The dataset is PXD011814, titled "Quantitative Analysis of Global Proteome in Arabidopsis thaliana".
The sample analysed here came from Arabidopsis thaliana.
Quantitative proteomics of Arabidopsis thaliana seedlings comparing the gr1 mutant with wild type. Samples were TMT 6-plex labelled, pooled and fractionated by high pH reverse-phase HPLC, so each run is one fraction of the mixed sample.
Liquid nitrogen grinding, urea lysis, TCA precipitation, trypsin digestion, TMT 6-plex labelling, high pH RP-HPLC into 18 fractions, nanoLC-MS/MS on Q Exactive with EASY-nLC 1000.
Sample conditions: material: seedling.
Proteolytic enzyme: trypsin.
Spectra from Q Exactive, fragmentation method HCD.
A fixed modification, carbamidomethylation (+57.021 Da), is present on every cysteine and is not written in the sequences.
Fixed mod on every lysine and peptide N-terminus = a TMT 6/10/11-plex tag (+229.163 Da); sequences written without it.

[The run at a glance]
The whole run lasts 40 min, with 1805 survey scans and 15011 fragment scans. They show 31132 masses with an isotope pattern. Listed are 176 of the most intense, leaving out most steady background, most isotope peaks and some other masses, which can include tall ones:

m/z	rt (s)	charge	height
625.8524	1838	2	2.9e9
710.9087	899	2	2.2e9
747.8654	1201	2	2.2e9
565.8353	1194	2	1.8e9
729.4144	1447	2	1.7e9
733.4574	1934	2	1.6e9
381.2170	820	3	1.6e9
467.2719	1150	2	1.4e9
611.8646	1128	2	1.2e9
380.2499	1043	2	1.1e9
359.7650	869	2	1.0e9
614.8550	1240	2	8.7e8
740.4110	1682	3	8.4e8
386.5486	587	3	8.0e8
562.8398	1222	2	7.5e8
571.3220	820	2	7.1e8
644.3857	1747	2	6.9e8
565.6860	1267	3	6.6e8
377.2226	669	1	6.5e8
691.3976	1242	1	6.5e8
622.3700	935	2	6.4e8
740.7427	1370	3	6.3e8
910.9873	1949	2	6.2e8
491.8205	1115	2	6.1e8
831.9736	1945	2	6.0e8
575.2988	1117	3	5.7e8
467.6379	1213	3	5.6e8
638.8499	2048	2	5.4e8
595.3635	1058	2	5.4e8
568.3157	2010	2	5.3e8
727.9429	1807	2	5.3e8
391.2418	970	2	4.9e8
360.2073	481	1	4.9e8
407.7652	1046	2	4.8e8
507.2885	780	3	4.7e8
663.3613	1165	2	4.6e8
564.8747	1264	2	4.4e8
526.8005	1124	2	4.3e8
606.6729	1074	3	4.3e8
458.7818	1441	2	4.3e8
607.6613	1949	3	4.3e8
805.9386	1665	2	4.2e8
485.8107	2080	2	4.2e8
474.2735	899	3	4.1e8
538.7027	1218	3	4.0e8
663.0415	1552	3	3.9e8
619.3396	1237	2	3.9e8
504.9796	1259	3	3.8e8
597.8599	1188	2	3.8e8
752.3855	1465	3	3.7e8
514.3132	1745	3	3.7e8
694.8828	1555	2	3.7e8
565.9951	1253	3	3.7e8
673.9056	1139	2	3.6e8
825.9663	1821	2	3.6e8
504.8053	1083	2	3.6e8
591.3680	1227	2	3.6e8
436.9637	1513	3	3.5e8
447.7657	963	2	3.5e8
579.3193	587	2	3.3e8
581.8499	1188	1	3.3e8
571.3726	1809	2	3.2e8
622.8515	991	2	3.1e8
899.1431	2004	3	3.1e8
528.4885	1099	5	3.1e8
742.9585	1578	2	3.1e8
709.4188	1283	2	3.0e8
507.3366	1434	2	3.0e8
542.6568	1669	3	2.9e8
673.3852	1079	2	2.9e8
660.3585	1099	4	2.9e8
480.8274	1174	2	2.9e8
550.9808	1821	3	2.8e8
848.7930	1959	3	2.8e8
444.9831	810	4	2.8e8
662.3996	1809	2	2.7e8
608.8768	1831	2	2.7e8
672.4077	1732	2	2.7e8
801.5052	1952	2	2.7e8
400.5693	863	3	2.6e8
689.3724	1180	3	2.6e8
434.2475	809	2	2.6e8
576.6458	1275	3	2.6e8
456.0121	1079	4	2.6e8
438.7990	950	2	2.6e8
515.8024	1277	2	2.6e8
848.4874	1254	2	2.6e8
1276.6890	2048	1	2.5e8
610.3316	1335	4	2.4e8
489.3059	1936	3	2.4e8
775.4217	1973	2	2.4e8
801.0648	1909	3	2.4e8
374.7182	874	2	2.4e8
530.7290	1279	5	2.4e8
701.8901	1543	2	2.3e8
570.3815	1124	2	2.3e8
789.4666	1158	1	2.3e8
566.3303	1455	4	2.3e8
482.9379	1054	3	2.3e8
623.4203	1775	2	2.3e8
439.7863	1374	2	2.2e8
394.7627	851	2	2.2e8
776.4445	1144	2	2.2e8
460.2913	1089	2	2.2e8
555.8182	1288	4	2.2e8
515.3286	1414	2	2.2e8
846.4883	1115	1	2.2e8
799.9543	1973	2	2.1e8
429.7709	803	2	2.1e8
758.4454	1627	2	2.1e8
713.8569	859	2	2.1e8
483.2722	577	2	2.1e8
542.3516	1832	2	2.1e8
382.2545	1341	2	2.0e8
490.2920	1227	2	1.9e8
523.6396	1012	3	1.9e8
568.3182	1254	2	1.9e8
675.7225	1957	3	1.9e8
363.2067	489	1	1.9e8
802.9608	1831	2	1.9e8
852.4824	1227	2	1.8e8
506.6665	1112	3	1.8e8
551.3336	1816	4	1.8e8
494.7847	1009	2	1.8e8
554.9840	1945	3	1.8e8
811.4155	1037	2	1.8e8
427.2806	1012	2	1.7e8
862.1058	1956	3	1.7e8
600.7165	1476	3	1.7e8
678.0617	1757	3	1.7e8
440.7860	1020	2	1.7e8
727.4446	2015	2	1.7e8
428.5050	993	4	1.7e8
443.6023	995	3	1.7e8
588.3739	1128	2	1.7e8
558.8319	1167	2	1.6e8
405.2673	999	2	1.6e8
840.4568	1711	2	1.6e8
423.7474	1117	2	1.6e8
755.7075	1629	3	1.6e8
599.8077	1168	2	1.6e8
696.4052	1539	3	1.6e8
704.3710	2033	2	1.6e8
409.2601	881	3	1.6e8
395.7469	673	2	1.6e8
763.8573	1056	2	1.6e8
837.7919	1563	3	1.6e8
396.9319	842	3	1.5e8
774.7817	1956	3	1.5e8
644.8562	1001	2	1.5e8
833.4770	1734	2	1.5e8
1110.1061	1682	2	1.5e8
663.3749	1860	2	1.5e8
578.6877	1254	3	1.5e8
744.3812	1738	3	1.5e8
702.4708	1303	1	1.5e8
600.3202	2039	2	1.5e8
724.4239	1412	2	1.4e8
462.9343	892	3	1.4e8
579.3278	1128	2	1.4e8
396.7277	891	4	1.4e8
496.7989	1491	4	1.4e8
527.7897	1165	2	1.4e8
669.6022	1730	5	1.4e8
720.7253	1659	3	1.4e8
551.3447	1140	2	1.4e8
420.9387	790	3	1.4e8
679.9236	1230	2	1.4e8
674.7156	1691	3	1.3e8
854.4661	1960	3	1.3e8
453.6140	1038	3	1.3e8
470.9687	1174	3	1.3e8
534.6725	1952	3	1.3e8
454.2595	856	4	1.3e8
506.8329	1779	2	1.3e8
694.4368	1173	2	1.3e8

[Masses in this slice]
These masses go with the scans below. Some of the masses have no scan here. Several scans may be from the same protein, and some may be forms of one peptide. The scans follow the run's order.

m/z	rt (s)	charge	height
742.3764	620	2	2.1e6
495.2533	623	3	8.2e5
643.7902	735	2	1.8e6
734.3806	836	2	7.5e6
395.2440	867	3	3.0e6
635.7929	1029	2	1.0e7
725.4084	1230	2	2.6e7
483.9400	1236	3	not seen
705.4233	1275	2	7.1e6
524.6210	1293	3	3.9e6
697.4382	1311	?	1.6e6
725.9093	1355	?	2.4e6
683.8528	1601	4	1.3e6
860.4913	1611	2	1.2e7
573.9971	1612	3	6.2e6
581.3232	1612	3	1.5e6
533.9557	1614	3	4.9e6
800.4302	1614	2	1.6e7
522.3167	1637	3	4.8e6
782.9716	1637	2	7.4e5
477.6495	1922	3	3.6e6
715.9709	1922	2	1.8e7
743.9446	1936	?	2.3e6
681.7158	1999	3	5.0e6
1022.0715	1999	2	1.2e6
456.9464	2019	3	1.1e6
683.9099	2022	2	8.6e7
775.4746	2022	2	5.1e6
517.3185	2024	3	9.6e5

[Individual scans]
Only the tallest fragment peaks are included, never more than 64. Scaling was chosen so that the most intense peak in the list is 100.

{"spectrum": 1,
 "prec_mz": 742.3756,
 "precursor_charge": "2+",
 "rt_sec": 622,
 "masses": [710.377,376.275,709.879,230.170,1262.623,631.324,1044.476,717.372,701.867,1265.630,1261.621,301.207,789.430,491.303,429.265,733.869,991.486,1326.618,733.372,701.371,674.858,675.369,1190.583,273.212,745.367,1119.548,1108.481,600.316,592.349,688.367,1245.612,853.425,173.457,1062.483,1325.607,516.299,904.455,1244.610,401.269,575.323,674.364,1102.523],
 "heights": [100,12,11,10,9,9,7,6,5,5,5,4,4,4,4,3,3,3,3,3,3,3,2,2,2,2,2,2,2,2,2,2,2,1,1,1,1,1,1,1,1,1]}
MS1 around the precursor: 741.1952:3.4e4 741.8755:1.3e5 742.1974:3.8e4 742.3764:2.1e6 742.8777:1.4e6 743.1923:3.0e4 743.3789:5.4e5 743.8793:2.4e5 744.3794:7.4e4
Peptide candidates:
1. AQSDNM(+15.99)TDK (99%)
Protein: Aspartate aminotransferase, chloroplastic (ASP5, P46248)
Interpreted peaks: 376.275 y1 | 491.303 y2 | 592.349 y3 | 853.425 y5 | 301.207 b1 | 429.265 b2 | 516.299 b3 | 631.324 b4 | 745.367 b5 | 1108.481 b8 | 575.323 y3-NH3 | 789.430 y5-CH4SO | 904.455 y6-CH4SO | 991.486 y7-CH4SO | 1119.548 y8-CH4SO | 1044.476 b8-CH4SO | 273.212 a1 | 401.269 a2 | 717.372 a5 | 710.377 precursor-CH4SO^2+ | 733.372 precursor-H2O^2+ | 733.869 precursor-NH3^2+ | 230.170 cleaved tag

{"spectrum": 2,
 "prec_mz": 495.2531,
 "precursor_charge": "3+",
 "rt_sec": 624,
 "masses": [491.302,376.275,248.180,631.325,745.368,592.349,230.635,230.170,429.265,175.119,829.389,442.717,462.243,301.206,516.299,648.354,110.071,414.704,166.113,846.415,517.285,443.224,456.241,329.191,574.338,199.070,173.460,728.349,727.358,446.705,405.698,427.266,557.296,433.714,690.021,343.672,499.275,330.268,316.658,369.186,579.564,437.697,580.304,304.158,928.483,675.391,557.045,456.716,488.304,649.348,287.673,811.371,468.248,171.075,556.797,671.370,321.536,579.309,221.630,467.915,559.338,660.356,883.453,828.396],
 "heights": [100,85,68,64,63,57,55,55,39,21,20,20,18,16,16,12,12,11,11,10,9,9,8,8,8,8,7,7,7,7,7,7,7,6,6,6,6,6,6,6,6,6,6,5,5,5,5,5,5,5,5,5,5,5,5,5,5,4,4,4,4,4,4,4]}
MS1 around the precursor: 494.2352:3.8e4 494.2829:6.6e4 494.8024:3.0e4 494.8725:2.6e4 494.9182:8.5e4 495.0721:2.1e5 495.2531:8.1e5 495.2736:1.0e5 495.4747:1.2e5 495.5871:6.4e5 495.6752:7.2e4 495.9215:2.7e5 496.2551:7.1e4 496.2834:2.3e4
Same neutral mass as scan 1, in a different charge state and at about the same time. Shared peaks include that scan's b1, b2, b3, b4, b5, y1, y2 and y3.
Peptide candidates:
1. AQSDNM(+15.99)TDK (99%)
Protein: Aspartate aminotransferase, chloroplastic (ASP5, P46248)
Interpreted peaks: 376.275 y1 | 491.302 y2 | 592.349 y3 | 301.206 b1 | 429.265 b2 | 516.299 b3 | 631.325 b4 | 745.368 b5 | 574.338 y3-H2O | 287.673 y3-H2O^2+ | 675.391 y4-CH4SO | 499.275 b3-NH3 | 727.358 b5-H2O | 488.304 a3 | 230.170 cleaved tag

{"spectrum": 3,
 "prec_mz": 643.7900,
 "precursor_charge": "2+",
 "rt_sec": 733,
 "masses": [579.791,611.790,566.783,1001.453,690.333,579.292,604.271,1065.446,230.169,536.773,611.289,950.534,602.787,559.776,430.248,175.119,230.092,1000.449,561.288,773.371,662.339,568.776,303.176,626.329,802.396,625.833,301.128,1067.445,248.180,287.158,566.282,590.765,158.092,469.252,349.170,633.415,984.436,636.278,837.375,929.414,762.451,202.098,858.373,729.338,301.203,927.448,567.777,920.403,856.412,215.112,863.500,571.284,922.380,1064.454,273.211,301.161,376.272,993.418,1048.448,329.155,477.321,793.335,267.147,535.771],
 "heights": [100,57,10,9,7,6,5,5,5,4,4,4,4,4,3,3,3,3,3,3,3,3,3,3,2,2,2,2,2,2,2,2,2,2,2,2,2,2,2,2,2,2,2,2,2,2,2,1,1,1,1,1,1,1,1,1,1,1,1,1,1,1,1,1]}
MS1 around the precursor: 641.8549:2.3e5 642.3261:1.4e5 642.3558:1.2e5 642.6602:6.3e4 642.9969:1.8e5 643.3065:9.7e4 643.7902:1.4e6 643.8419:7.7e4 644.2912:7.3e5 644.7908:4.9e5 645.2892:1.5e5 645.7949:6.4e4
Peptide candidates:
1. AEMEM(+15.99)M(+15.99)AGR (90%)
Protein: Aspartate aminotransferase, chloroplastic (ASP5, P46248)
Interpreted peaks: 175.119 y1 | 303.176 y3 | 301.203 b1 | 430.248 b2 | 561.288 b3 | 690.333 b4 | 837.375 b5 | 158.092 y1-NH3 | 215.112 y2-NH3 | 793.335 y7-CH4SO | 773.371 b5-CH4SO | 920.403 b6-CH4SO | 273.211 a1 | 662.339 a4 | 611.790 precursor-CH4SO^2+ | 230.169 cleaved tag

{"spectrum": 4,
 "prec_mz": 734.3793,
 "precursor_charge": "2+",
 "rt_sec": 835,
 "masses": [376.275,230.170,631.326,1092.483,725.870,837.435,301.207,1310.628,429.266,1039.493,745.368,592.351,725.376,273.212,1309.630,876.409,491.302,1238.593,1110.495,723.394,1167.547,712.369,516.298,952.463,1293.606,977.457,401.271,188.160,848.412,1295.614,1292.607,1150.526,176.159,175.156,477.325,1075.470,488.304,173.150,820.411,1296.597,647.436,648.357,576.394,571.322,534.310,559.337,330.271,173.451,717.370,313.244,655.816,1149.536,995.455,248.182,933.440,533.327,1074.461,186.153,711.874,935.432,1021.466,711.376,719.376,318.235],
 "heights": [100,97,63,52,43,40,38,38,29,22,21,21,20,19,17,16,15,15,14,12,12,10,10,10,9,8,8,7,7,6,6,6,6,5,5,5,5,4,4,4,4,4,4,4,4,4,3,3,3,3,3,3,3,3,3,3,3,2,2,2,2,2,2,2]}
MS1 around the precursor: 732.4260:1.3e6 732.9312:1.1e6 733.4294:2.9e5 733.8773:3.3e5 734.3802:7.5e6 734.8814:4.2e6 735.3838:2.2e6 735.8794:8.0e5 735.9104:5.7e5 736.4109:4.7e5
Against scan 1, this peptide measures about 15.99 Da lighter. Recurring here: that scan's b1, b2, b3, b4, b5, y1, y2 and y3. Moved by the same mass: that scan's b8 to 1092.483, y5 to 837.435.
Peptide candidates:
1. AQSDNMTDK (99%)
Protein: Aspartate aminotransferase, chloroplastic (ASP5, P46248)
Interpreted peaks: 376.275 y1 | 491.302 y2 | 592.351 y3 | 723.394 y4 | 837.435 y5 | 952.463 y6 | 1039.493 y7 | 1167.547 y8 | 301.207 b1 | 429.266 b2 | 516.298 b3 | 631.326 b4 | 745.368 b5 | 876.409 b6 | 977.457 b7 | 1092.483 b8 | 820.411 y5-NH3 | 935.432 y6-NH3 | 1149.536 y8-H2O | 1150.526 y8-NH3 | 273.212 a1 | 401.271 a2 | 488.304 a3 | 717.370 a5 | 848.412 a6 | 725.376 precursor-H2O^2+ | 725.870 precursor-NH3^2+ | 230.170 cleaved tag

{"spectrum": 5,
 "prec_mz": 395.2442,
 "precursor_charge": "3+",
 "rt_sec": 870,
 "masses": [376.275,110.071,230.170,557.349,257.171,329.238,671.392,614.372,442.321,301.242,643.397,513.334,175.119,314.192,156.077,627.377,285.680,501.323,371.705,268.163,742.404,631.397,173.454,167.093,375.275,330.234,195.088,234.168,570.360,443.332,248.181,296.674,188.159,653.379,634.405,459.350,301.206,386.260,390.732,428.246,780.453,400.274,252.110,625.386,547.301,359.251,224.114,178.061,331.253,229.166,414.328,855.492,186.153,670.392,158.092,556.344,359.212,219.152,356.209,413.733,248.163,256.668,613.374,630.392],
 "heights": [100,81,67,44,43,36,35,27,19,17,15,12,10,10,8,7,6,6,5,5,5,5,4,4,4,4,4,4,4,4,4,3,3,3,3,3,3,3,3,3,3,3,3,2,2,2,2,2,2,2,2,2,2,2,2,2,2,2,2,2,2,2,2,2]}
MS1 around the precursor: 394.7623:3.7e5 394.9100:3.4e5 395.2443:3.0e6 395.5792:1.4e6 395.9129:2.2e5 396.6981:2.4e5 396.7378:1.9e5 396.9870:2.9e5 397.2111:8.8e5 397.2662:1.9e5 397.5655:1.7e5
Peptide candidates:
1. VLDGGHK (99%)
Protein: Ubiquitin-activating enzyme E1 1 (UBA1, P93028)
Interpreted peaks: 376.275 y1 | 513.334 y2 | 257.171 y2^2+ | 570.360 y3 | 285.680 y3^2+ | 627.377 y4 | 314.192 y4^2+ | 742.404 y5 | 371.705 y5^2+ | 855.492 y6 | 428.246 y6^2+ | 329.238 b1 | 442.321 b2 | 557.349 b3 | 614.372 b4 | 671.392 b5 | 359.251 y1-NH3 | 653.379 b5-H2O | 301.242 a1 | 414.328 a2 | 643.397 a5 | 167.093 internal-GH-CO | 195.088 internal-GH | 252.110 internal-GGH | 110.071 immonium H | 230.170 cleaved tag

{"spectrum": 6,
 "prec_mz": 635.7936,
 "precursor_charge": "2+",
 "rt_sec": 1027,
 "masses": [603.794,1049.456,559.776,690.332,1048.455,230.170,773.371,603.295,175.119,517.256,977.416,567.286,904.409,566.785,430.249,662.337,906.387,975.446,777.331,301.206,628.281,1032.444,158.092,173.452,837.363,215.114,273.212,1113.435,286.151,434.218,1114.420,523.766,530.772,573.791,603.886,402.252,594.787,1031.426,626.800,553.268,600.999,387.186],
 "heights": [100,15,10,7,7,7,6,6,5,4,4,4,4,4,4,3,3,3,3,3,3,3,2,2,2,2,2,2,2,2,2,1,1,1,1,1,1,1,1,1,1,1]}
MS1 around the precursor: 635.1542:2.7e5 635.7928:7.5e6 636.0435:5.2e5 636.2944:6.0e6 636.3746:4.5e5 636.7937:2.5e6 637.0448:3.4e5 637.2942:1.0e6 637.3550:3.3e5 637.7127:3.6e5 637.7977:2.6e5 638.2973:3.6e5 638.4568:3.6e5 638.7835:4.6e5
Relative to scan 3, the neutral mass is about 15.99 Da lighter. Shared peaks include scan 3's b1, b2, b4, b5 and y1.
Peptide candidates:
1. AEMEM(+15.99)MAGR (85%)
Protein: Aspartate aminotransferase, chloroplastic (ASP5, P46248)
Interpreted peaks: 175.119 y1 | 434.218 y4 | 301.206 b1 | 430.249 b2 | 690.332 b4 | 837.363 b5 | 158.092 y1-NH3 | 215.114 y2-NH3 | 286.151 y3-NH3 | 517.256 y5-CH4SO | 777.331 y7-CH4SO | 773.371 b5-CH4SO | 904.409 b6-CH4SO | 975.446 b7-CH4SO | 273.212 a1 | 402.252 a2 | 662.337 a4 | 603.794 precursor-CH4SO^2+ | 230.170 cleaved tag

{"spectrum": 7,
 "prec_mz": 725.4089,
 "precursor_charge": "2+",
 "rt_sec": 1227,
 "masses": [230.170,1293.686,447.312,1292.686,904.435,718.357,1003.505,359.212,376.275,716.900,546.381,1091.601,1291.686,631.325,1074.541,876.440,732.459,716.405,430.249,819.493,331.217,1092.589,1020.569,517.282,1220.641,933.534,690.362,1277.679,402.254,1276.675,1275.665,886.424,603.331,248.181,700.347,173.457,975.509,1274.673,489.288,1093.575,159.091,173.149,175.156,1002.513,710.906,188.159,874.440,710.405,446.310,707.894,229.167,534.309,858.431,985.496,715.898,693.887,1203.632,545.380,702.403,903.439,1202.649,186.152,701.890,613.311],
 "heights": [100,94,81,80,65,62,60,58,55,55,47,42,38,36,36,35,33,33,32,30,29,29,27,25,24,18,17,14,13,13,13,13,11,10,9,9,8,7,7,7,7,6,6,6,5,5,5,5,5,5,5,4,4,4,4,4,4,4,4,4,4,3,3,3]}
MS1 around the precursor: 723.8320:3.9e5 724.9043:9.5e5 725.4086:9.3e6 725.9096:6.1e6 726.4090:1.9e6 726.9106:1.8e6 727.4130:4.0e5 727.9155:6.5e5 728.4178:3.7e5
Peptide candidates:
1. EASNSWVAK (99%)
Protein: Photosystem II repair protein PSB27-H1, chloroplastic (PSB27-1, Q9LR64)
Interpreted peaks: 376.275 y1 | 447.312 y2 | 546.381 y3 | 732.459 y4 | 819.493 y5 | 933.534 y6 | 1020.569 y7 | 1091.601 y8 | 359.212 b1 | 430.249 b2 | 517.282 b3 | 631.325 b4 | 718.357 b5 | 904.435 b6 | 1003.505 b7 | 1074.541 b8 | 613.311 b4-H2O | 700.347 b5-H2O | 886.424 b6-H2O | 985.496 b7-H2O | 331.217 a1 | 402.254 a2 | 489.288 a3 | 603.331 a4 | 690.362 a5 | 876.440 a6 | 975.509 a7 | 716.405 precursor-H2O^2+ | 716.900 precursor-NH3^2+ | 159.091 immonium W | 230.170 cleaved tag

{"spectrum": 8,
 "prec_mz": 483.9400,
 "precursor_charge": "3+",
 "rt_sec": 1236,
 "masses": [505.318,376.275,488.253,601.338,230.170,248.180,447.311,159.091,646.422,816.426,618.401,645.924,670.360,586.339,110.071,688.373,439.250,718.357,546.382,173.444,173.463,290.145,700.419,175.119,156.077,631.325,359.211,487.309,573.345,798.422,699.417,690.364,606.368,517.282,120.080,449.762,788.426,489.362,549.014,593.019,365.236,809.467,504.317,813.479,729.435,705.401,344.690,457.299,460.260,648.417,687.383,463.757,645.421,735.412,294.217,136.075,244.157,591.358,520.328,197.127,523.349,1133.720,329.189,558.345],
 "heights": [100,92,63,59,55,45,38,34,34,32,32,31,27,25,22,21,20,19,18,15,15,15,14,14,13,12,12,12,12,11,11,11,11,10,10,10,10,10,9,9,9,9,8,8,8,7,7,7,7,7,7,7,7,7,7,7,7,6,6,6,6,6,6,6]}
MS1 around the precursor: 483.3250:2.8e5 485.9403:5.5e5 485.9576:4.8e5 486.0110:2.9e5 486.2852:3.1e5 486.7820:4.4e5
The same neutral mass as scan 7, in a different charge state and at about the same time. Recurring here: scan 7's b1, b3, b4, b5, y1, y2 and y3.
Peptide candidates:
1. EASNSWVAK (99%)
Protein: Photosystem II repair protein PSB27-H1, chloroplastic (PSB27-1, Q9LR64)
Interpreted peaks: 376.275 y1 | 447.311 y2 | 546.382 y3 | 359.211 b1 | 517.282 b3 | 631.325 b4 | 718.357 b5 | 690.364 a5 | 159.091 immonium W | 230.170 cleaved tag

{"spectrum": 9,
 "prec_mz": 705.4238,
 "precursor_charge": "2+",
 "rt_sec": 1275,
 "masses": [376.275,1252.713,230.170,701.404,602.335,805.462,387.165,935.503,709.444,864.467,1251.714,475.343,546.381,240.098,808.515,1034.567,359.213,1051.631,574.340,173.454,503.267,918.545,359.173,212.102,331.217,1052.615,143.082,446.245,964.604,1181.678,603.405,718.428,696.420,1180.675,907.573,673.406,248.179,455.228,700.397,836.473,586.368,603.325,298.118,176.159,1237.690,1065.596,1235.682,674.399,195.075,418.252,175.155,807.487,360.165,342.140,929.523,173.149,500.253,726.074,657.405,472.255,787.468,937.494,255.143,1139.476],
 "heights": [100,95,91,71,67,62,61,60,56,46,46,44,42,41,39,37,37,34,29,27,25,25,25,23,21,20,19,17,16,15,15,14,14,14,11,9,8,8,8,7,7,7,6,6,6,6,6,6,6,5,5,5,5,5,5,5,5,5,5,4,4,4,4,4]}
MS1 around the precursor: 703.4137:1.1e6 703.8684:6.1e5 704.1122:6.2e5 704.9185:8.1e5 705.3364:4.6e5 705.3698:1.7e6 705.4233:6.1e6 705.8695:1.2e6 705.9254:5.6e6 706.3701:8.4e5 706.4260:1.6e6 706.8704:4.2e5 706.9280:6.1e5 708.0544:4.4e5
Peptide candidates:
1. ESGVVYAVK (99%)
Protein: Dihydroorotase, mitochondrial (PYR4, O04904)
Interpreted peaks: 376.275 y1 | 475.343 y2 | 546.381 y3 | 709.444 y4 | 808.515 y5 | 907.573 y6 | 964.604 y7 | 1051.631 y8 | 359.213 b1 | 446.245 b2 | 503.267 b3 | 602.335 b4 | 701.404 b5 | 864.467 b6 | 935.503 b7 | 1034.567 b8 | 331.217 a1 | 418.252 a2 | 574.340 a4 | 673.406 a5 | 836.473 a6 | 696.420 precursor-H2O^2+ | 230.170 cleaved tag

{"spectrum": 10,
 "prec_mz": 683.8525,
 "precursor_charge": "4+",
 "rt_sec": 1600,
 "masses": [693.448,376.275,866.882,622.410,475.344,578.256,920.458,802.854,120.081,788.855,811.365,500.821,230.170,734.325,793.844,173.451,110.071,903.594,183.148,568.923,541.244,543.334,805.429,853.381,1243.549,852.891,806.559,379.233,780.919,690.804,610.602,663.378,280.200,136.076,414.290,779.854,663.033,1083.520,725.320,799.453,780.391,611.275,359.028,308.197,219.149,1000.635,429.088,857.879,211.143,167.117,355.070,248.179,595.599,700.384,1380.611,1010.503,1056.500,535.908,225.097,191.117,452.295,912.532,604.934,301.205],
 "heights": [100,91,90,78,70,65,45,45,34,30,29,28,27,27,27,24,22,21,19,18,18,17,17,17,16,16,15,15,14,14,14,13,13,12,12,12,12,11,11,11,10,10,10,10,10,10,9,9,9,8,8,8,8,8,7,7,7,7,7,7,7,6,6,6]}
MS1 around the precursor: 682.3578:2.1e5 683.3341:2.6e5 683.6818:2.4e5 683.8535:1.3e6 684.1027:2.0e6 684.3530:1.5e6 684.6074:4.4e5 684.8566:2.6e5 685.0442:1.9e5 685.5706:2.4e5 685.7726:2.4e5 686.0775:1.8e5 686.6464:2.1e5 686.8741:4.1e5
Peptide candidates:
1. AIEFDDYCHSHQPPIAFVK (99%)
Protein: Ubiquitin-activating enzyme E1 1 (UBA1, P93028)
Interpreted peaks: 376.275 y1 | 475.344 y2 | 622.410 y3 | 693.448 y4 | 903.594 y6 | 452.295 y6^2+ | 1000.635 y7 | 500.821 y7^2+ | 301.205 b1 | 414.290 b2 | 543.334 b3 | 805.429 b5 | 920.458 b6 | 1083.520 b7 | 1243.549 b8 | 1380.611 b9 | 690.804 b9^2+ | 734.325 b10^2+ | 802.854 b11^2+ | 866.882 b12^2+ | 578.256 b12^3+ | 610.602 b13^3+ | 725.320 b10-H2O^2+ | 793.844 b11-H2O^2+ | 857.879 b12-H2O^2+ | 183.148 internal-PI-CO | 211.143 internal-PI | 225.097 internal-HS | 308.197 internal-PPI | 379.233 internal-PPIA | 110.071 immonium H | 120.081 immonium F | 136.076 immonium Y | 230.170 cleaved tag

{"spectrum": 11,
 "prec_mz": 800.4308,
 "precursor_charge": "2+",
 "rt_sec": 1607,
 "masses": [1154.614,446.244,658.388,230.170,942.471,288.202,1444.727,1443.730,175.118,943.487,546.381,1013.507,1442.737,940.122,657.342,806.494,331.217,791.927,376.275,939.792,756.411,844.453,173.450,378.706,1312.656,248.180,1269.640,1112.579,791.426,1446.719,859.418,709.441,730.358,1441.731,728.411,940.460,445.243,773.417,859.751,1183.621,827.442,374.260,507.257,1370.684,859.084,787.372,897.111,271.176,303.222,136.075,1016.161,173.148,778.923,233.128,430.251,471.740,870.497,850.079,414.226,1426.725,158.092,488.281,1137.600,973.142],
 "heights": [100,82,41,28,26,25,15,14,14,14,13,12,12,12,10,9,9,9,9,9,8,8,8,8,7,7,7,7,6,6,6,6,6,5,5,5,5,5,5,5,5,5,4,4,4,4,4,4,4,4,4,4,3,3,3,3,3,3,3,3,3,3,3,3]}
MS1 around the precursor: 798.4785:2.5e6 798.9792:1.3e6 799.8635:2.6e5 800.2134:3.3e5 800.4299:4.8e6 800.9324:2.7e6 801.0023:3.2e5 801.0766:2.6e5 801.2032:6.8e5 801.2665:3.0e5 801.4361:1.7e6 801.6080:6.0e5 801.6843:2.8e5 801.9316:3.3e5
Peptide candidates:
1. TDPNVADAVAELR (99%)
Protein: Photosystem II repair protein PSB27-H1, chloroplastic (PSB27-1, Q9LR64)
Interpreted peaks: 175.118 y1 | 288.202 y2 | 488.281 y4 | 658.388 y6 | 773.417 y7 | 844.453 y8 | 1154.614 y11 | 1269.640 y12 | 331.217 b1 | 446.244 b2 | 657.342 b4 | 756.411 b5 | 827.442 b6 | 942.471 b7 | 1013.507 b8 | 1112.579 b9 | 1183.621 b10 | 1312.656 b11 | 158.092 y1-NH3 | 271.176 y2-NH3 | 1137.600 y11-NH3 | 303.222 a1 | 728.411 a5 | 791.426 precursor-H2O^2+ | 230.170 cleaved tag | 791.927 precursor-H2O^2+ isotope

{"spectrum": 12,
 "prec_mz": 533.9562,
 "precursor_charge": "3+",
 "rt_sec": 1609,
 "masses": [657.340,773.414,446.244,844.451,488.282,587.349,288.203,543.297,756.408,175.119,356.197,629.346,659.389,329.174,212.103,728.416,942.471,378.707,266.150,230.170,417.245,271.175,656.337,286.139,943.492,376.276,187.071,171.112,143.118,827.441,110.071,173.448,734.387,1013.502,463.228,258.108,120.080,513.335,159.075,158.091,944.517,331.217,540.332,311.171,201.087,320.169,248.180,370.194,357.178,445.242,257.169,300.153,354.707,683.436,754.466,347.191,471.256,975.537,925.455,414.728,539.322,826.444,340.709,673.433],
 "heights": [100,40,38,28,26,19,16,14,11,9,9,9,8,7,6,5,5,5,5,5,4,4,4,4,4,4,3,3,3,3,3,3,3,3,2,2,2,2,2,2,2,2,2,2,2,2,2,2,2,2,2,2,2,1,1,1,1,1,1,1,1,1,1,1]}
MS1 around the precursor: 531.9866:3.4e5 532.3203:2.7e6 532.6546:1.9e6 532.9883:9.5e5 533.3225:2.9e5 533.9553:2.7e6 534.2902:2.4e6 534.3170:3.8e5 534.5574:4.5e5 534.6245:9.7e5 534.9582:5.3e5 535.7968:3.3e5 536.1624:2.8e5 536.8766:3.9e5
The same neutral mass as scan 11, at another charge and at about the same time. The peaks in common include scan 11's b6, b7, b8, y1, y2, y4, y7 and y8.
Peptide candidates:
1. TDPNVADAVAELR (99%)
Protein: Photosystem II repair protein PSB27-H1, chloroplastic (PSB27-1, Q9LR64)
Interpreted peaks: 175.119 y1 | 288.203 y2 | 417.245 y3 | 488.282 y4 | 587.349 y5 | 773.414 y7 | 844.451 y8 | 331.217 b1 | 446.244 b2 | 543.297 b3 | 657.340 b4 | 756.408 b5 | 827.441 b6 | 942.471 b7 | 1013.502 b8 | 158.091 y1-NH3 | 271.175 y2-NH3 | 471.256 y4-NH3 | 826.444 y8-H2O | 629.346 a4 | 728.416 a5 | 143.118 internal-VA-CO | 159.075 internal-AD-CO | 171.112 internal-VA | 187.071 internal-AD | 201.087 internal-AE | 212.103 internal-PN | 258.108 internal-ADA | 286.139 internal-VAD | 300.153 internal-VAE | 311.171 internal-PNV | 357.178 internal-VADA | 230.170 cleaved tag

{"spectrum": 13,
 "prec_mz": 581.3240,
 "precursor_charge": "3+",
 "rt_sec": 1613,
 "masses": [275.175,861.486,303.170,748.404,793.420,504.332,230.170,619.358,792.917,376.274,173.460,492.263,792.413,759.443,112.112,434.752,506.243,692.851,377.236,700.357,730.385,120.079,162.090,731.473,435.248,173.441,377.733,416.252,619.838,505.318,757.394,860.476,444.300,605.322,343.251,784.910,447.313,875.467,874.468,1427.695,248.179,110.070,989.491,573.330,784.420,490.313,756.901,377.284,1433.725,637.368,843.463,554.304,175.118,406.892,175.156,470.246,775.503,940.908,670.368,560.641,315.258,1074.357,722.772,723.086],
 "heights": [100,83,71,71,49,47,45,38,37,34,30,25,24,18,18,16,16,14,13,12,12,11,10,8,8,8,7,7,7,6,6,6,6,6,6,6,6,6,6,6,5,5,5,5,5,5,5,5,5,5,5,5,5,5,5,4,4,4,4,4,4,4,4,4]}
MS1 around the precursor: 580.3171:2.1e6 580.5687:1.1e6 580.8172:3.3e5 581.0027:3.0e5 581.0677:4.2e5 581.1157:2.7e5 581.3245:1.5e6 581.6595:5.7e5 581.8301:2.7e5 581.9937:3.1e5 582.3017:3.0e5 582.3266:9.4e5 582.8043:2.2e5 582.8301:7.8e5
Peptide candidates: no reliable match

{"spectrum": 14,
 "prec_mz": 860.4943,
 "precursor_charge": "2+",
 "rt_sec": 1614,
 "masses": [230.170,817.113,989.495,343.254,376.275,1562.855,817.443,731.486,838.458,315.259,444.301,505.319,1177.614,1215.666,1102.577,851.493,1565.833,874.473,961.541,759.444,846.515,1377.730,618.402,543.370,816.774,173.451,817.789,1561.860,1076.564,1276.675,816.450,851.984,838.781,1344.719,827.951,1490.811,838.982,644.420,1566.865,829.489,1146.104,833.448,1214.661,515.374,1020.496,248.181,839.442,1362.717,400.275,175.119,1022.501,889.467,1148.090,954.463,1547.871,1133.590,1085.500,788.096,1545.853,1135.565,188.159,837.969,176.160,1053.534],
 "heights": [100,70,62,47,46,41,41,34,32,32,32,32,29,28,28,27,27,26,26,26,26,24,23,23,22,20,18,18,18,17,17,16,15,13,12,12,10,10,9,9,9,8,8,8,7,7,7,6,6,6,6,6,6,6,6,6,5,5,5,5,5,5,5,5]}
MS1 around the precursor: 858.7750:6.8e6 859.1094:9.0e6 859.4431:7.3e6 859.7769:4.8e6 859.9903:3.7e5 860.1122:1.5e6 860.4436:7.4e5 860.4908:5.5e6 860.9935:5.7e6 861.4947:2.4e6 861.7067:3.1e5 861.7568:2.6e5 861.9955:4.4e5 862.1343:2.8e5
Peptide candidates:
1. LTVTDDDIIEK (99%)
Protein: Ubiquitin-activating enzyme E1 1 (UBA1, P93028)
Interpreted peaks: 376.275 y1 | 505.319 y2 | 618.402 y3 | 731.486 y4 | 846.515 y5 | 961.541 y6 | 1076.564 y7 | 1177.614 y8 | 1276.675 y9 | 1377.730 y10 | 343.254 b1 | 444.301 b2 | 543.370 b3 | 644.420 b4 | 759.444 b5 | 874.473 b6 | 989.495 b7 | 1102.577 b8 | 1215.666 b9 | 1344.719 b10 | 829.489 y5-NH3 | 315.259 a1 | 515.374 a3 | 851.493 precursor-H2O^2+ | 851.984 precursor-NH3^2+ | 230.170 cleaved tag

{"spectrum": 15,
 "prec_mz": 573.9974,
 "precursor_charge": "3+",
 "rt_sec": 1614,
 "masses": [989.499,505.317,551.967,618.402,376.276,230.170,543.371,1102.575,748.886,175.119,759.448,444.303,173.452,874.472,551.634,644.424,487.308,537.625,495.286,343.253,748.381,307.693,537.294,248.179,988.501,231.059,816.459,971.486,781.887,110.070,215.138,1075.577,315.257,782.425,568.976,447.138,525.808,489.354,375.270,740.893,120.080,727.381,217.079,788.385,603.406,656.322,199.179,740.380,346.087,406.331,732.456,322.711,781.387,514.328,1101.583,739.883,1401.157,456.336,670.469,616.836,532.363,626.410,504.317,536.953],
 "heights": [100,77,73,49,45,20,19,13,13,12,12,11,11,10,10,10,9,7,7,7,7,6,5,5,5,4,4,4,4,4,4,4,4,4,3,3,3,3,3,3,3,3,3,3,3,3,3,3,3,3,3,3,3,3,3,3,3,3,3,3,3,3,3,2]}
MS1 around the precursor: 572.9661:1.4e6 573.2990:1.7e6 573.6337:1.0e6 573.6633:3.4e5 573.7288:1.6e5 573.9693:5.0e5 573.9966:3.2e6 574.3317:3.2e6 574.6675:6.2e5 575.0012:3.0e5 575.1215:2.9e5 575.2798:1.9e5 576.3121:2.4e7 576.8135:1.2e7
Same neutral mass as scan 14, in a different charge state and at about the same time. Recurring here: scan 14's b4, b5, b6, b7, b8, y1, y2 and y3.
Peptide candidates:
1. LTVTDDDIIEK (99%)
Protein: Ubiquitin-activating enzyme E1 1 (UBA1, P93028)
Interpreted peaks: 376.276 y1 | 505.317 y2 | 618.402 y3 | 343.253 b1 | 444.303 b2 | 543.371 b3 | 644.424 b4 | 759.448 b5 | 874.472 b6 | 989.499 b7 | 1102.575 b8 | 487.308 y2-H2O | 626.410 b4-H2O | 971.486 b7-H2O | 315.257 a1 | 231.059 internal-DD | 346.087 internal-DDD | 447.138 internal-TDDD | 230.170 cleaved tag

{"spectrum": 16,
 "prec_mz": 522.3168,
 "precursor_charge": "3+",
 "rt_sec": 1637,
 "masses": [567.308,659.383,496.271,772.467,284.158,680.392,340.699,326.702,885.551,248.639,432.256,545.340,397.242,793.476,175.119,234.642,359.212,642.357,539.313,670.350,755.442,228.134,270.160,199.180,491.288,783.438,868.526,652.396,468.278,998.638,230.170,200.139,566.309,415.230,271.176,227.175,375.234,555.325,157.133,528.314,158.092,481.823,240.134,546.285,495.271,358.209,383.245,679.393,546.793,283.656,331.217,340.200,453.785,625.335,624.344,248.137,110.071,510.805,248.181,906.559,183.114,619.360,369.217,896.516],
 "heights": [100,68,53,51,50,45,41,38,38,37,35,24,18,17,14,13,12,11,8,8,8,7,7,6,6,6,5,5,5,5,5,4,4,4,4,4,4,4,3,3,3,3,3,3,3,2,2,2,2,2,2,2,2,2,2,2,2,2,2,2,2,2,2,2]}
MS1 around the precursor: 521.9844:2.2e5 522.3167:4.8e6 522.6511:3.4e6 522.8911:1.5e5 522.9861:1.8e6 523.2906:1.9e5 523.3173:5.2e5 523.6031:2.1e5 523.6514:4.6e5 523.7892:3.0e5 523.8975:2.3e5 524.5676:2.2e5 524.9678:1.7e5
Peptide candidates:
1. EHAILLNLGSLR (99%)
Protein: Magnesium transporter MRS2-11, chloroplastic (MRS2-11, Q058N4)
Interpreted peaks: 175.119 y1 | 375.234 y3 | 432.256 y4 | 545.340 y5 | 659.383 y6 | 772.467 y7 | 885.551 y8 | 998.638 y9 | 359.212 b1 | 496.271 b2 | 248.639 b2^2+ | 567.308 b3 | 284.158 b3^2+ | 680.392 b4 | 340.699 b4^2+ | 793.476 b5 | 397.242 b5^2+ | 906.559 b6 | 453.785 b6^2+ | 510.805 b7^2+ | 158.092 y1-NH3 | 271.176 y2-NH3 | 358.209 y3-NH3 | 415.230 y4-NH3 | 528.314 y5-NH3 | 642.357 y6-NH3 | 755.442 y7-NH3 | 868.526 y8-NH3 | 331.217 a1 | 468.278 a2 | 539.313 a3 | 652.396 a4 | 199.180 internal-IL-CO | 200.139 internal-LN-CO | 227.175 internal-IL | 228.134 internal-LN | 110.071 immonium H | 230.170 cleaved tag

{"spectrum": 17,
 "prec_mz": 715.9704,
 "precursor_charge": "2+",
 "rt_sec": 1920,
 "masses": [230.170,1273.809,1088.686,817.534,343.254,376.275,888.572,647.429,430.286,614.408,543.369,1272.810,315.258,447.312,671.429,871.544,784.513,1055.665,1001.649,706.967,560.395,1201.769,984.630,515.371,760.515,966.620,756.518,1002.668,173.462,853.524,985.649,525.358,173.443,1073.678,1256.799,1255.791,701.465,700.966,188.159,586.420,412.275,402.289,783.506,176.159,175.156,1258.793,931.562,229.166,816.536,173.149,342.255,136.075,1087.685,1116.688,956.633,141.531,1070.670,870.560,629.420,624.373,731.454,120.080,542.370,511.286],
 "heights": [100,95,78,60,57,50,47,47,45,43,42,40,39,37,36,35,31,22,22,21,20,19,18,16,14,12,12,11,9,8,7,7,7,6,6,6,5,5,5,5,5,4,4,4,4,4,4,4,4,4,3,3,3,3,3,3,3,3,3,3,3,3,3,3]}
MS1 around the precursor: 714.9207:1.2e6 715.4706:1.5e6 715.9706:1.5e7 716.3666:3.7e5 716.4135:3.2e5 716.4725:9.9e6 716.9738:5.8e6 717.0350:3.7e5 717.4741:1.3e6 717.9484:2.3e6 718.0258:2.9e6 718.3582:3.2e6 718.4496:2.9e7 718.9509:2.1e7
Peptide candidates:
1. ISLAGLSLAK (99%)
Protein: Aspartate aminotransferase, chloroplastic (ASP5, P46248)
Interpreted peaks: 376.275 y1 | 447.312 y2 | 560.395 y3 | 647.429 y4 | 760.515 y5 | 817.534 y6 | 888.572 y7 | 1001.649 y8 | 1088.686 y9 | 343.254 b1 | 430.286 b2 | 543.369 b3 | 614.408 b4 | 671.429 b5 | 784.513 b6 | 871.544 b7 | 984.630 b8 | 1055.665 b9 | 629.420 y4-H2O | 870.560 y7-H2O | 1070.670 y9-H2O | 412.275 b2-H2O | 525.358 b3-H2O | 966.620 b8-H2O | 315.258 a1 | 402.289 a2 | 515.371 a3 | 756.518 a6 | 956.633 a8 | 706.967 precursor-H2O^2+ | 230.170 cleaved tag

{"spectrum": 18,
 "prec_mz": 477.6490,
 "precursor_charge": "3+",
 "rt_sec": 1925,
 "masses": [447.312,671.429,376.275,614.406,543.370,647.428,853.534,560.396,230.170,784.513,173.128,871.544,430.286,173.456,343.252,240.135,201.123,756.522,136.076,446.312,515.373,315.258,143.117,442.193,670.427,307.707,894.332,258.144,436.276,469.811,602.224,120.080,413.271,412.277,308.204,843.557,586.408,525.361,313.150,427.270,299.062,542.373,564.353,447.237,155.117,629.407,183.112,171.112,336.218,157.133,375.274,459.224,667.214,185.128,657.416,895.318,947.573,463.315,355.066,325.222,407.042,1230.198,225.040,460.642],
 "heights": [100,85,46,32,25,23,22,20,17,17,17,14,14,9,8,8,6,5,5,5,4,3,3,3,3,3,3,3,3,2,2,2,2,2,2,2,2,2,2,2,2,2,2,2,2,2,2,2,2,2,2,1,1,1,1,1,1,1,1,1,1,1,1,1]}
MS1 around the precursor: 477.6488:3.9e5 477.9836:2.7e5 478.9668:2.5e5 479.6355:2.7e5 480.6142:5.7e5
Same neutral mass as scan 17, at another charge and at about the same time. Recurring here: that scan's b4, b5, b6, b7, y1, y2, y3 and y4.
Peptide candidates:
1. ISLAGLSLAK (99%)
Protein: Aspartate aminotransferase, chloroplastic (ASP5, P46248)
Interpreted peaks: 376.275 y1 | 447.312 y2 | 560.396 y3 | 647.428 y4 | 343.252 b1 | 430.286 b2 | 543.370 b3 | 614.406 b4 | 671.429 b5 | 784.513 b6 | 871.544 b7 | 436.276 y7-NH3^2+ | 412.277 b2-H2O | 525.361 b3-H2O | 853.534 b7-H2O | 315.258 a1 | 515.373 a3 | 586.408 a4 | 756.522 a6 | 143.117 internal-GL-CO | 157.133 internal-LA-CO | 171.112 internal-GL | 173.128 internal-SL-CO | 183.112 internal-SL-H2O | 185.128 internal-LA | 201.123 internal-SL | 240.135 internal-GLS-H2O | 258.144 internal-GLS | 230.170 cleaved tag

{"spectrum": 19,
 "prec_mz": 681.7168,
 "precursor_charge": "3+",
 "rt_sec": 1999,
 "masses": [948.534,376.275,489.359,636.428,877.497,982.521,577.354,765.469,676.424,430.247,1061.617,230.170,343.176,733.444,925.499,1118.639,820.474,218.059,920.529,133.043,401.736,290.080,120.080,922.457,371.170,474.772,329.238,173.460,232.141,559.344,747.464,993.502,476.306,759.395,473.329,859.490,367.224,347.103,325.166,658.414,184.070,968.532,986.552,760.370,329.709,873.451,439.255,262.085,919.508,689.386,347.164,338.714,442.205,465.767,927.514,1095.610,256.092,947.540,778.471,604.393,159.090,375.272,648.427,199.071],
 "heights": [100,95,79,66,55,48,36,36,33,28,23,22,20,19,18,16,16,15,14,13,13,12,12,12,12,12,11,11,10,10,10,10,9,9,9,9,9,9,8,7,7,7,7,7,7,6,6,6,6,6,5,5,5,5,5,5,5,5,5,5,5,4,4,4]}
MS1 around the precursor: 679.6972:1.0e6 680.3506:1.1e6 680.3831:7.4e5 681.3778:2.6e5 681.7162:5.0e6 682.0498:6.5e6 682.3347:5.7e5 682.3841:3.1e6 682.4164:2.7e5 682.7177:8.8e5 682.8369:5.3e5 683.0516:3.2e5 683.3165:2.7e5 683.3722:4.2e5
Peptide candidates:
1. VFTVGSGALGCEFLK (99%)
Protein: Ubiquitin-activating enzyme E1 1 (UBA1, P93028)
Interpreted peaks: 376.275 y1 | 489.359 y2 | 636.428 y3 | 765.469 y4 | 925.499 y5 | 982.521 y6 | 1095.610 y7 | 329.238 b1 | 476.306 b2 | 577.354 b3 | 676.424 b4 | 733.444 b5 | 820.474 b6 | 877.497 b7 | 948.534 b8 | 1061.617 b9 | 1118.639 b10 | 747.464 y4-H2O | 559.344 b3-H2O | 658.414 b4-H2O | 859.490 b7-H2O | 648.427 a4 | 218.059 internal-GC | 262.085 internal-CE-CO | 290.080 internal-CE | 347.103 internal-GCE | 120.080 immonium F | 133.043 immonium C(cam) | 230.170 cleaved tag

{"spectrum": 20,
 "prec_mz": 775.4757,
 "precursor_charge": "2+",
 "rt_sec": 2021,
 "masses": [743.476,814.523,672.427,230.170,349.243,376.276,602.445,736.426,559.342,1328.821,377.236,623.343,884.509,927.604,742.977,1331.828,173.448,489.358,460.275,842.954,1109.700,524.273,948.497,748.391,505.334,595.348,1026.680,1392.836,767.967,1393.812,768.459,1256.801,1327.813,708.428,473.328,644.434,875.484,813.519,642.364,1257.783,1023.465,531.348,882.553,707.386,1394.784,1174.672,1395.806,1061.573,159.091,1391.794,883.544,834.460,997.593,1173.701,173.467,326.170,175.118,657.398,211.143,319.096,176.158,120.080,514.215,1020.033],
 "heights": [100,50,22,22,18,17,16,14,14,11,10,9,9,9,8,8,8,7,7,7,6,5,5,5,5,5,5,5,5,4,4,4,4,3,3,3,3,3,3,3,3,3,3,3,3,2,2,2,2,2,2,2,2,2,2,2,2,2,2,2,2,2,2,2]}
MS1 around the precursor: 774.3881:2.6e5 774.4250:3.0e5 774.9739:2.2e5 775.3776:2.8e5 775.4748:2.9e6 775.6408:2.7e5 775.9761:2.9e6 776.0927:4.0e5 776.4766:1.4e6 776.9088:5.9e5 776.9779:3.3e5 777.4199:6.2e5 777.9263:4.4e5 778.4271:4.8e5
Peptide candidates:
1. FM(+15.99)VIPDILK (99%)
Protein: Small nuclear ribonucleoprotein SmD3b (SMD3B, Q9LM92)
Interpreted peaks: 376.276 y1 | 489.358 y2 | 602.445 y3 | 814.523 y5 | 927.604 y6 | 1026.680 y7 | 1173.701 y8 | 377.236 b1 | 524.273 b2 | 623.343 b3 | 736.426 b4 | 948.497 b6 | 1061.573 b7 | 1174.672 b8 | 505.334 y7-NH3^2+ | 460.275 b2-CH4SO | 559.342 b3-CH4SO | 672.427 b4-CH4SO | 884.509 b6-CH4SO | 997.593 b7-CH4SO | 349.243 a1 | 595.348 a3 | 708.428 a4 | 743.476 precursor-CH4SO^2+ | 326.170 internal-IPD | 120.080 immonium F | 230.170 cleaved tag

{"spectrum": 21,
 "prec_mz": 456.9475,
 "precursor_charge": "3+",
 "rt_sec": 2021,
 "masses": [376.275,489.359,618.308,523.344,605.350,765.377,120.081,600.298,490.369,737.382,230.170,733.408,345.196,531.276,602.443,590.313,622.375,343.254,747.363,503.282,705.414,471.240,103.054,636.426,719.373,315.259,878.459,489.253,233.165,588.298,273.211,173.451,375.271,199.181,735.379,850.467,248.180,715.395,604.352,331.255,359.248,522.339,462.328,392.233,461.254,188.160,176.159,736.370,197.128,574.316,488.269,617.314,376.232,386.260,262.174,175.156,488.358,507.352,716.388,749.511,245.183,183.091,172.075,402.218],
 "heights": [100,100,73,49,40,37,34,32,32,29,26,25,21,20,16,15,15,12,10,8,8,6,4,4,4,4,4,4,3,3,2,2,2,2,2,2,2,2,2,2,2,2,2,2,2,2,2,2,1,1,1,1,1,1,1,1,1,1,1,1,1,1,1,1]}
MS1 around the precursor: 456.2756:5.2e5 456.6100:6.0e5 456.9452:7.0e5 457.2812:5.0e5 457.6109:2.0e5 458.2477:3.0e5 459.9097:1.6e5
Peptide candidates:
1. DWSFILK as its M+2 isotope (90%)
Protein: Aspartate aminotransferase, chloroplastic (ASP5, P46248)
Interpreted peaks: 376.275 y1 | 489.359 y2 | 245.183 y2^2+ | 602.443 y3 | 749.511 y4 | 345.196 b1 | 531.276 b2 | 618.308 b3 | 765.377 b4 | 878.459 b5 | 359.248 y1-NH3 | 600.298 b3-H2O | 747.363 b4-H2O | 503.282 a2 | 590.313 a3 | 737.382 a4 | 850.467 a5 | 120.081 immonium F | 230.170 cleaved tag

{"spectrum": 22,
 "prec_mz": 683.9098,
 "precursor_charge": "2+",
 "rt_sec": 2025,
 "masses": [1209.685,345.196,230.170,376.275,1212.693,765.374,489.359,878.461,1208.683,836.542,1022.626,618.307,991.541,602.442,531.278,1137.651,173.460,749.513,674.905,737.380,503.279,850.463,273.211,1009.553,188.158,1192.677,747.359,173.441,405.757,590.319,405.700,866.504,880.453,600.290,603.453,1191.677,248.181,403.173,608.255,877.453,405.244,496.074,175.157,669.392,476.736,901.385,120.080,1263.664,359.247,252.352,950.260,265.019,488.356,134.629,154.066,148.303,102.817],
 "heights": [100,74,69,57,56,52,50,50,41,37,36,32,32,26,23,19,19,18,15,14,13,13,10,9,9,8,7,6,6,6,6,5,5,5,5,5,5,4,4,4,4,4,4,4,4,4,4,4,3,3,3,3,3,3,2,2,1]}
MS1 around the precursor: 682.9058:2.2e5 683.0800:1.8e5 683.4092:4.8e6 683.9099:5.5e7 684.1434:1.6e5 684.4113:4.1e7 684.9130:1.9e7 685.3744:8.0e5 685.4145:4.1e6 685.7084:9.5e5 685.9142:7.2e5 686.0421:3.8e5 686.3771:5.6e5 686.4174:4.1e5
Peptide candidates:
1. DWSFILK (99%)
Protein: Aspartate aminotransferase, chloroplastic (ASP5, P46248)
Interpreted peaks: 376.275 y1 | 489.359 y2 | 602.442 y3 | 749.513 y4 | 836.542 y5 | 1022.626 y6 | 345.196 b1 | 531.278 b2 | 618.307 b3 | 765.374 b4 | 878.461 b5 | 991.541 b6 | 359.247 y1-NH3 | 747.359 b4-H2O | 503.279 a2 | 737.380 a4 | 850.463 a5 | 674.905 precursor-H2O^2+ | 120.080 immonium F | 230.170 cleaved tag

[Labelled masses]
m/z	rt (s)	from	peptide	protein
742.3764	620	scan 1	AQSDNM(+15.99)TDK	ASP5
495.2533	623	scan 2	AQSDNM(+15.99)TDK	ASP5
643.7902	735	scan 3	AEMEM(+15.99)M(+15.99)AGR	ASP5
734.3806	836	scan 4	AQSDNMTDK	ASP5
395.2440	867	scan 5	VLDGGHK	UBA1
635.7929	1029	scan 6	AEMEM(+15.99)MAGR	ASP5
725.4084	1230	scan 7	EASNSWVAK	PSB27-1
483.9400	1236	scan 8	EASNSWVAK	PSB27-1
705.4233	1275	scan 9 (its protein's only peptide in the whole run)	ESGVVYAVK	PYR4 (rests on one peptide)
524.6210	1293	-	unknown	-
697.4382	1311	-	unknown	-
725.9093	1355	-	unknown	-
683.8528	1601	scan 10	AIEFDDYCHSHQPPIAFVK	UBA1
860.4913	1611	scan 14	LTVTDDDIIEK	UBA1
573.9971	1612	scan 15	LTVTDDDIIEK	UBA1
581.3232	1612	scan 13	unknown	-
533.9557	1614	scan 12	TDPNVADAVAELR	PSB27-1
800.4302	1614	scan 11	TDPNVADAVAELR	PSB27-1
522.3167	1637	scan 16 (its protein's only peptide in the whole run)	EHAILLNLGSLR	MRS2-11 (rests on one peptide)
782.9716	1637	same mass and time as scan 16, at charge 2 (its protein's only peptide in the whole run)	EHAILLNLGSLR	MRS2-11 (rests on one peptide)
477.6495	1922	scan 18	ISLAGLSLAK	ASP5
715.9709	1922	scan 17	ISLAGLSLAK	ASP5
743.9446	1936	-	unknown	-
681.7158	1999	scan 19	VFTVGSGALGCEFLK	UBA1
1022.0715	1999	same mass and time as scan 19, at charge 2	VFTVGSGALGCEFLK	UBA1
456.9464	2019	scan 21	DWSFILK as its M+2 isotope	ASP5
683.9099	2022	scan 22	DWSFILK	ASP5
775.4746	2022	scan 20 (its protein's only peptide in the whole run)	FM(+15.99)VIPDILK	SMD3B (rests on one peptide)
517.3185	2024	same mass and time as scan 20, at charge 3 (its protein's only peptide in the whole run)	FM(+15.99)VIPDILK	SMD3B (rests on one peptide)

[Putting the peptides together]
- Scans 1, 2, 3, 4, 6, 17, 18, 21 and 22: 4 peptides of Aspartate aminotransferase, chloroplastic (ASP5, P46248). These scans cover residues 361-369, 390-396, 409-417 and 428-437 of its 453 residues.
- Scans 5, 10, 14, 15 and 19: 4 peptides of Ubiquitin-activating enzyme E1 1 (UBA1, P93028). These scans cover residues 195-213, 495-509, 524-534 and 943-949 of its 1080 residues.
- Scans 7, 8, 11 and 12: 2 peptides of Photosystem II repair protein PSB27-H1, chloroplastic (PSB27-1, Q9LR64). These scans cover residues 94-115 of its 174 residues.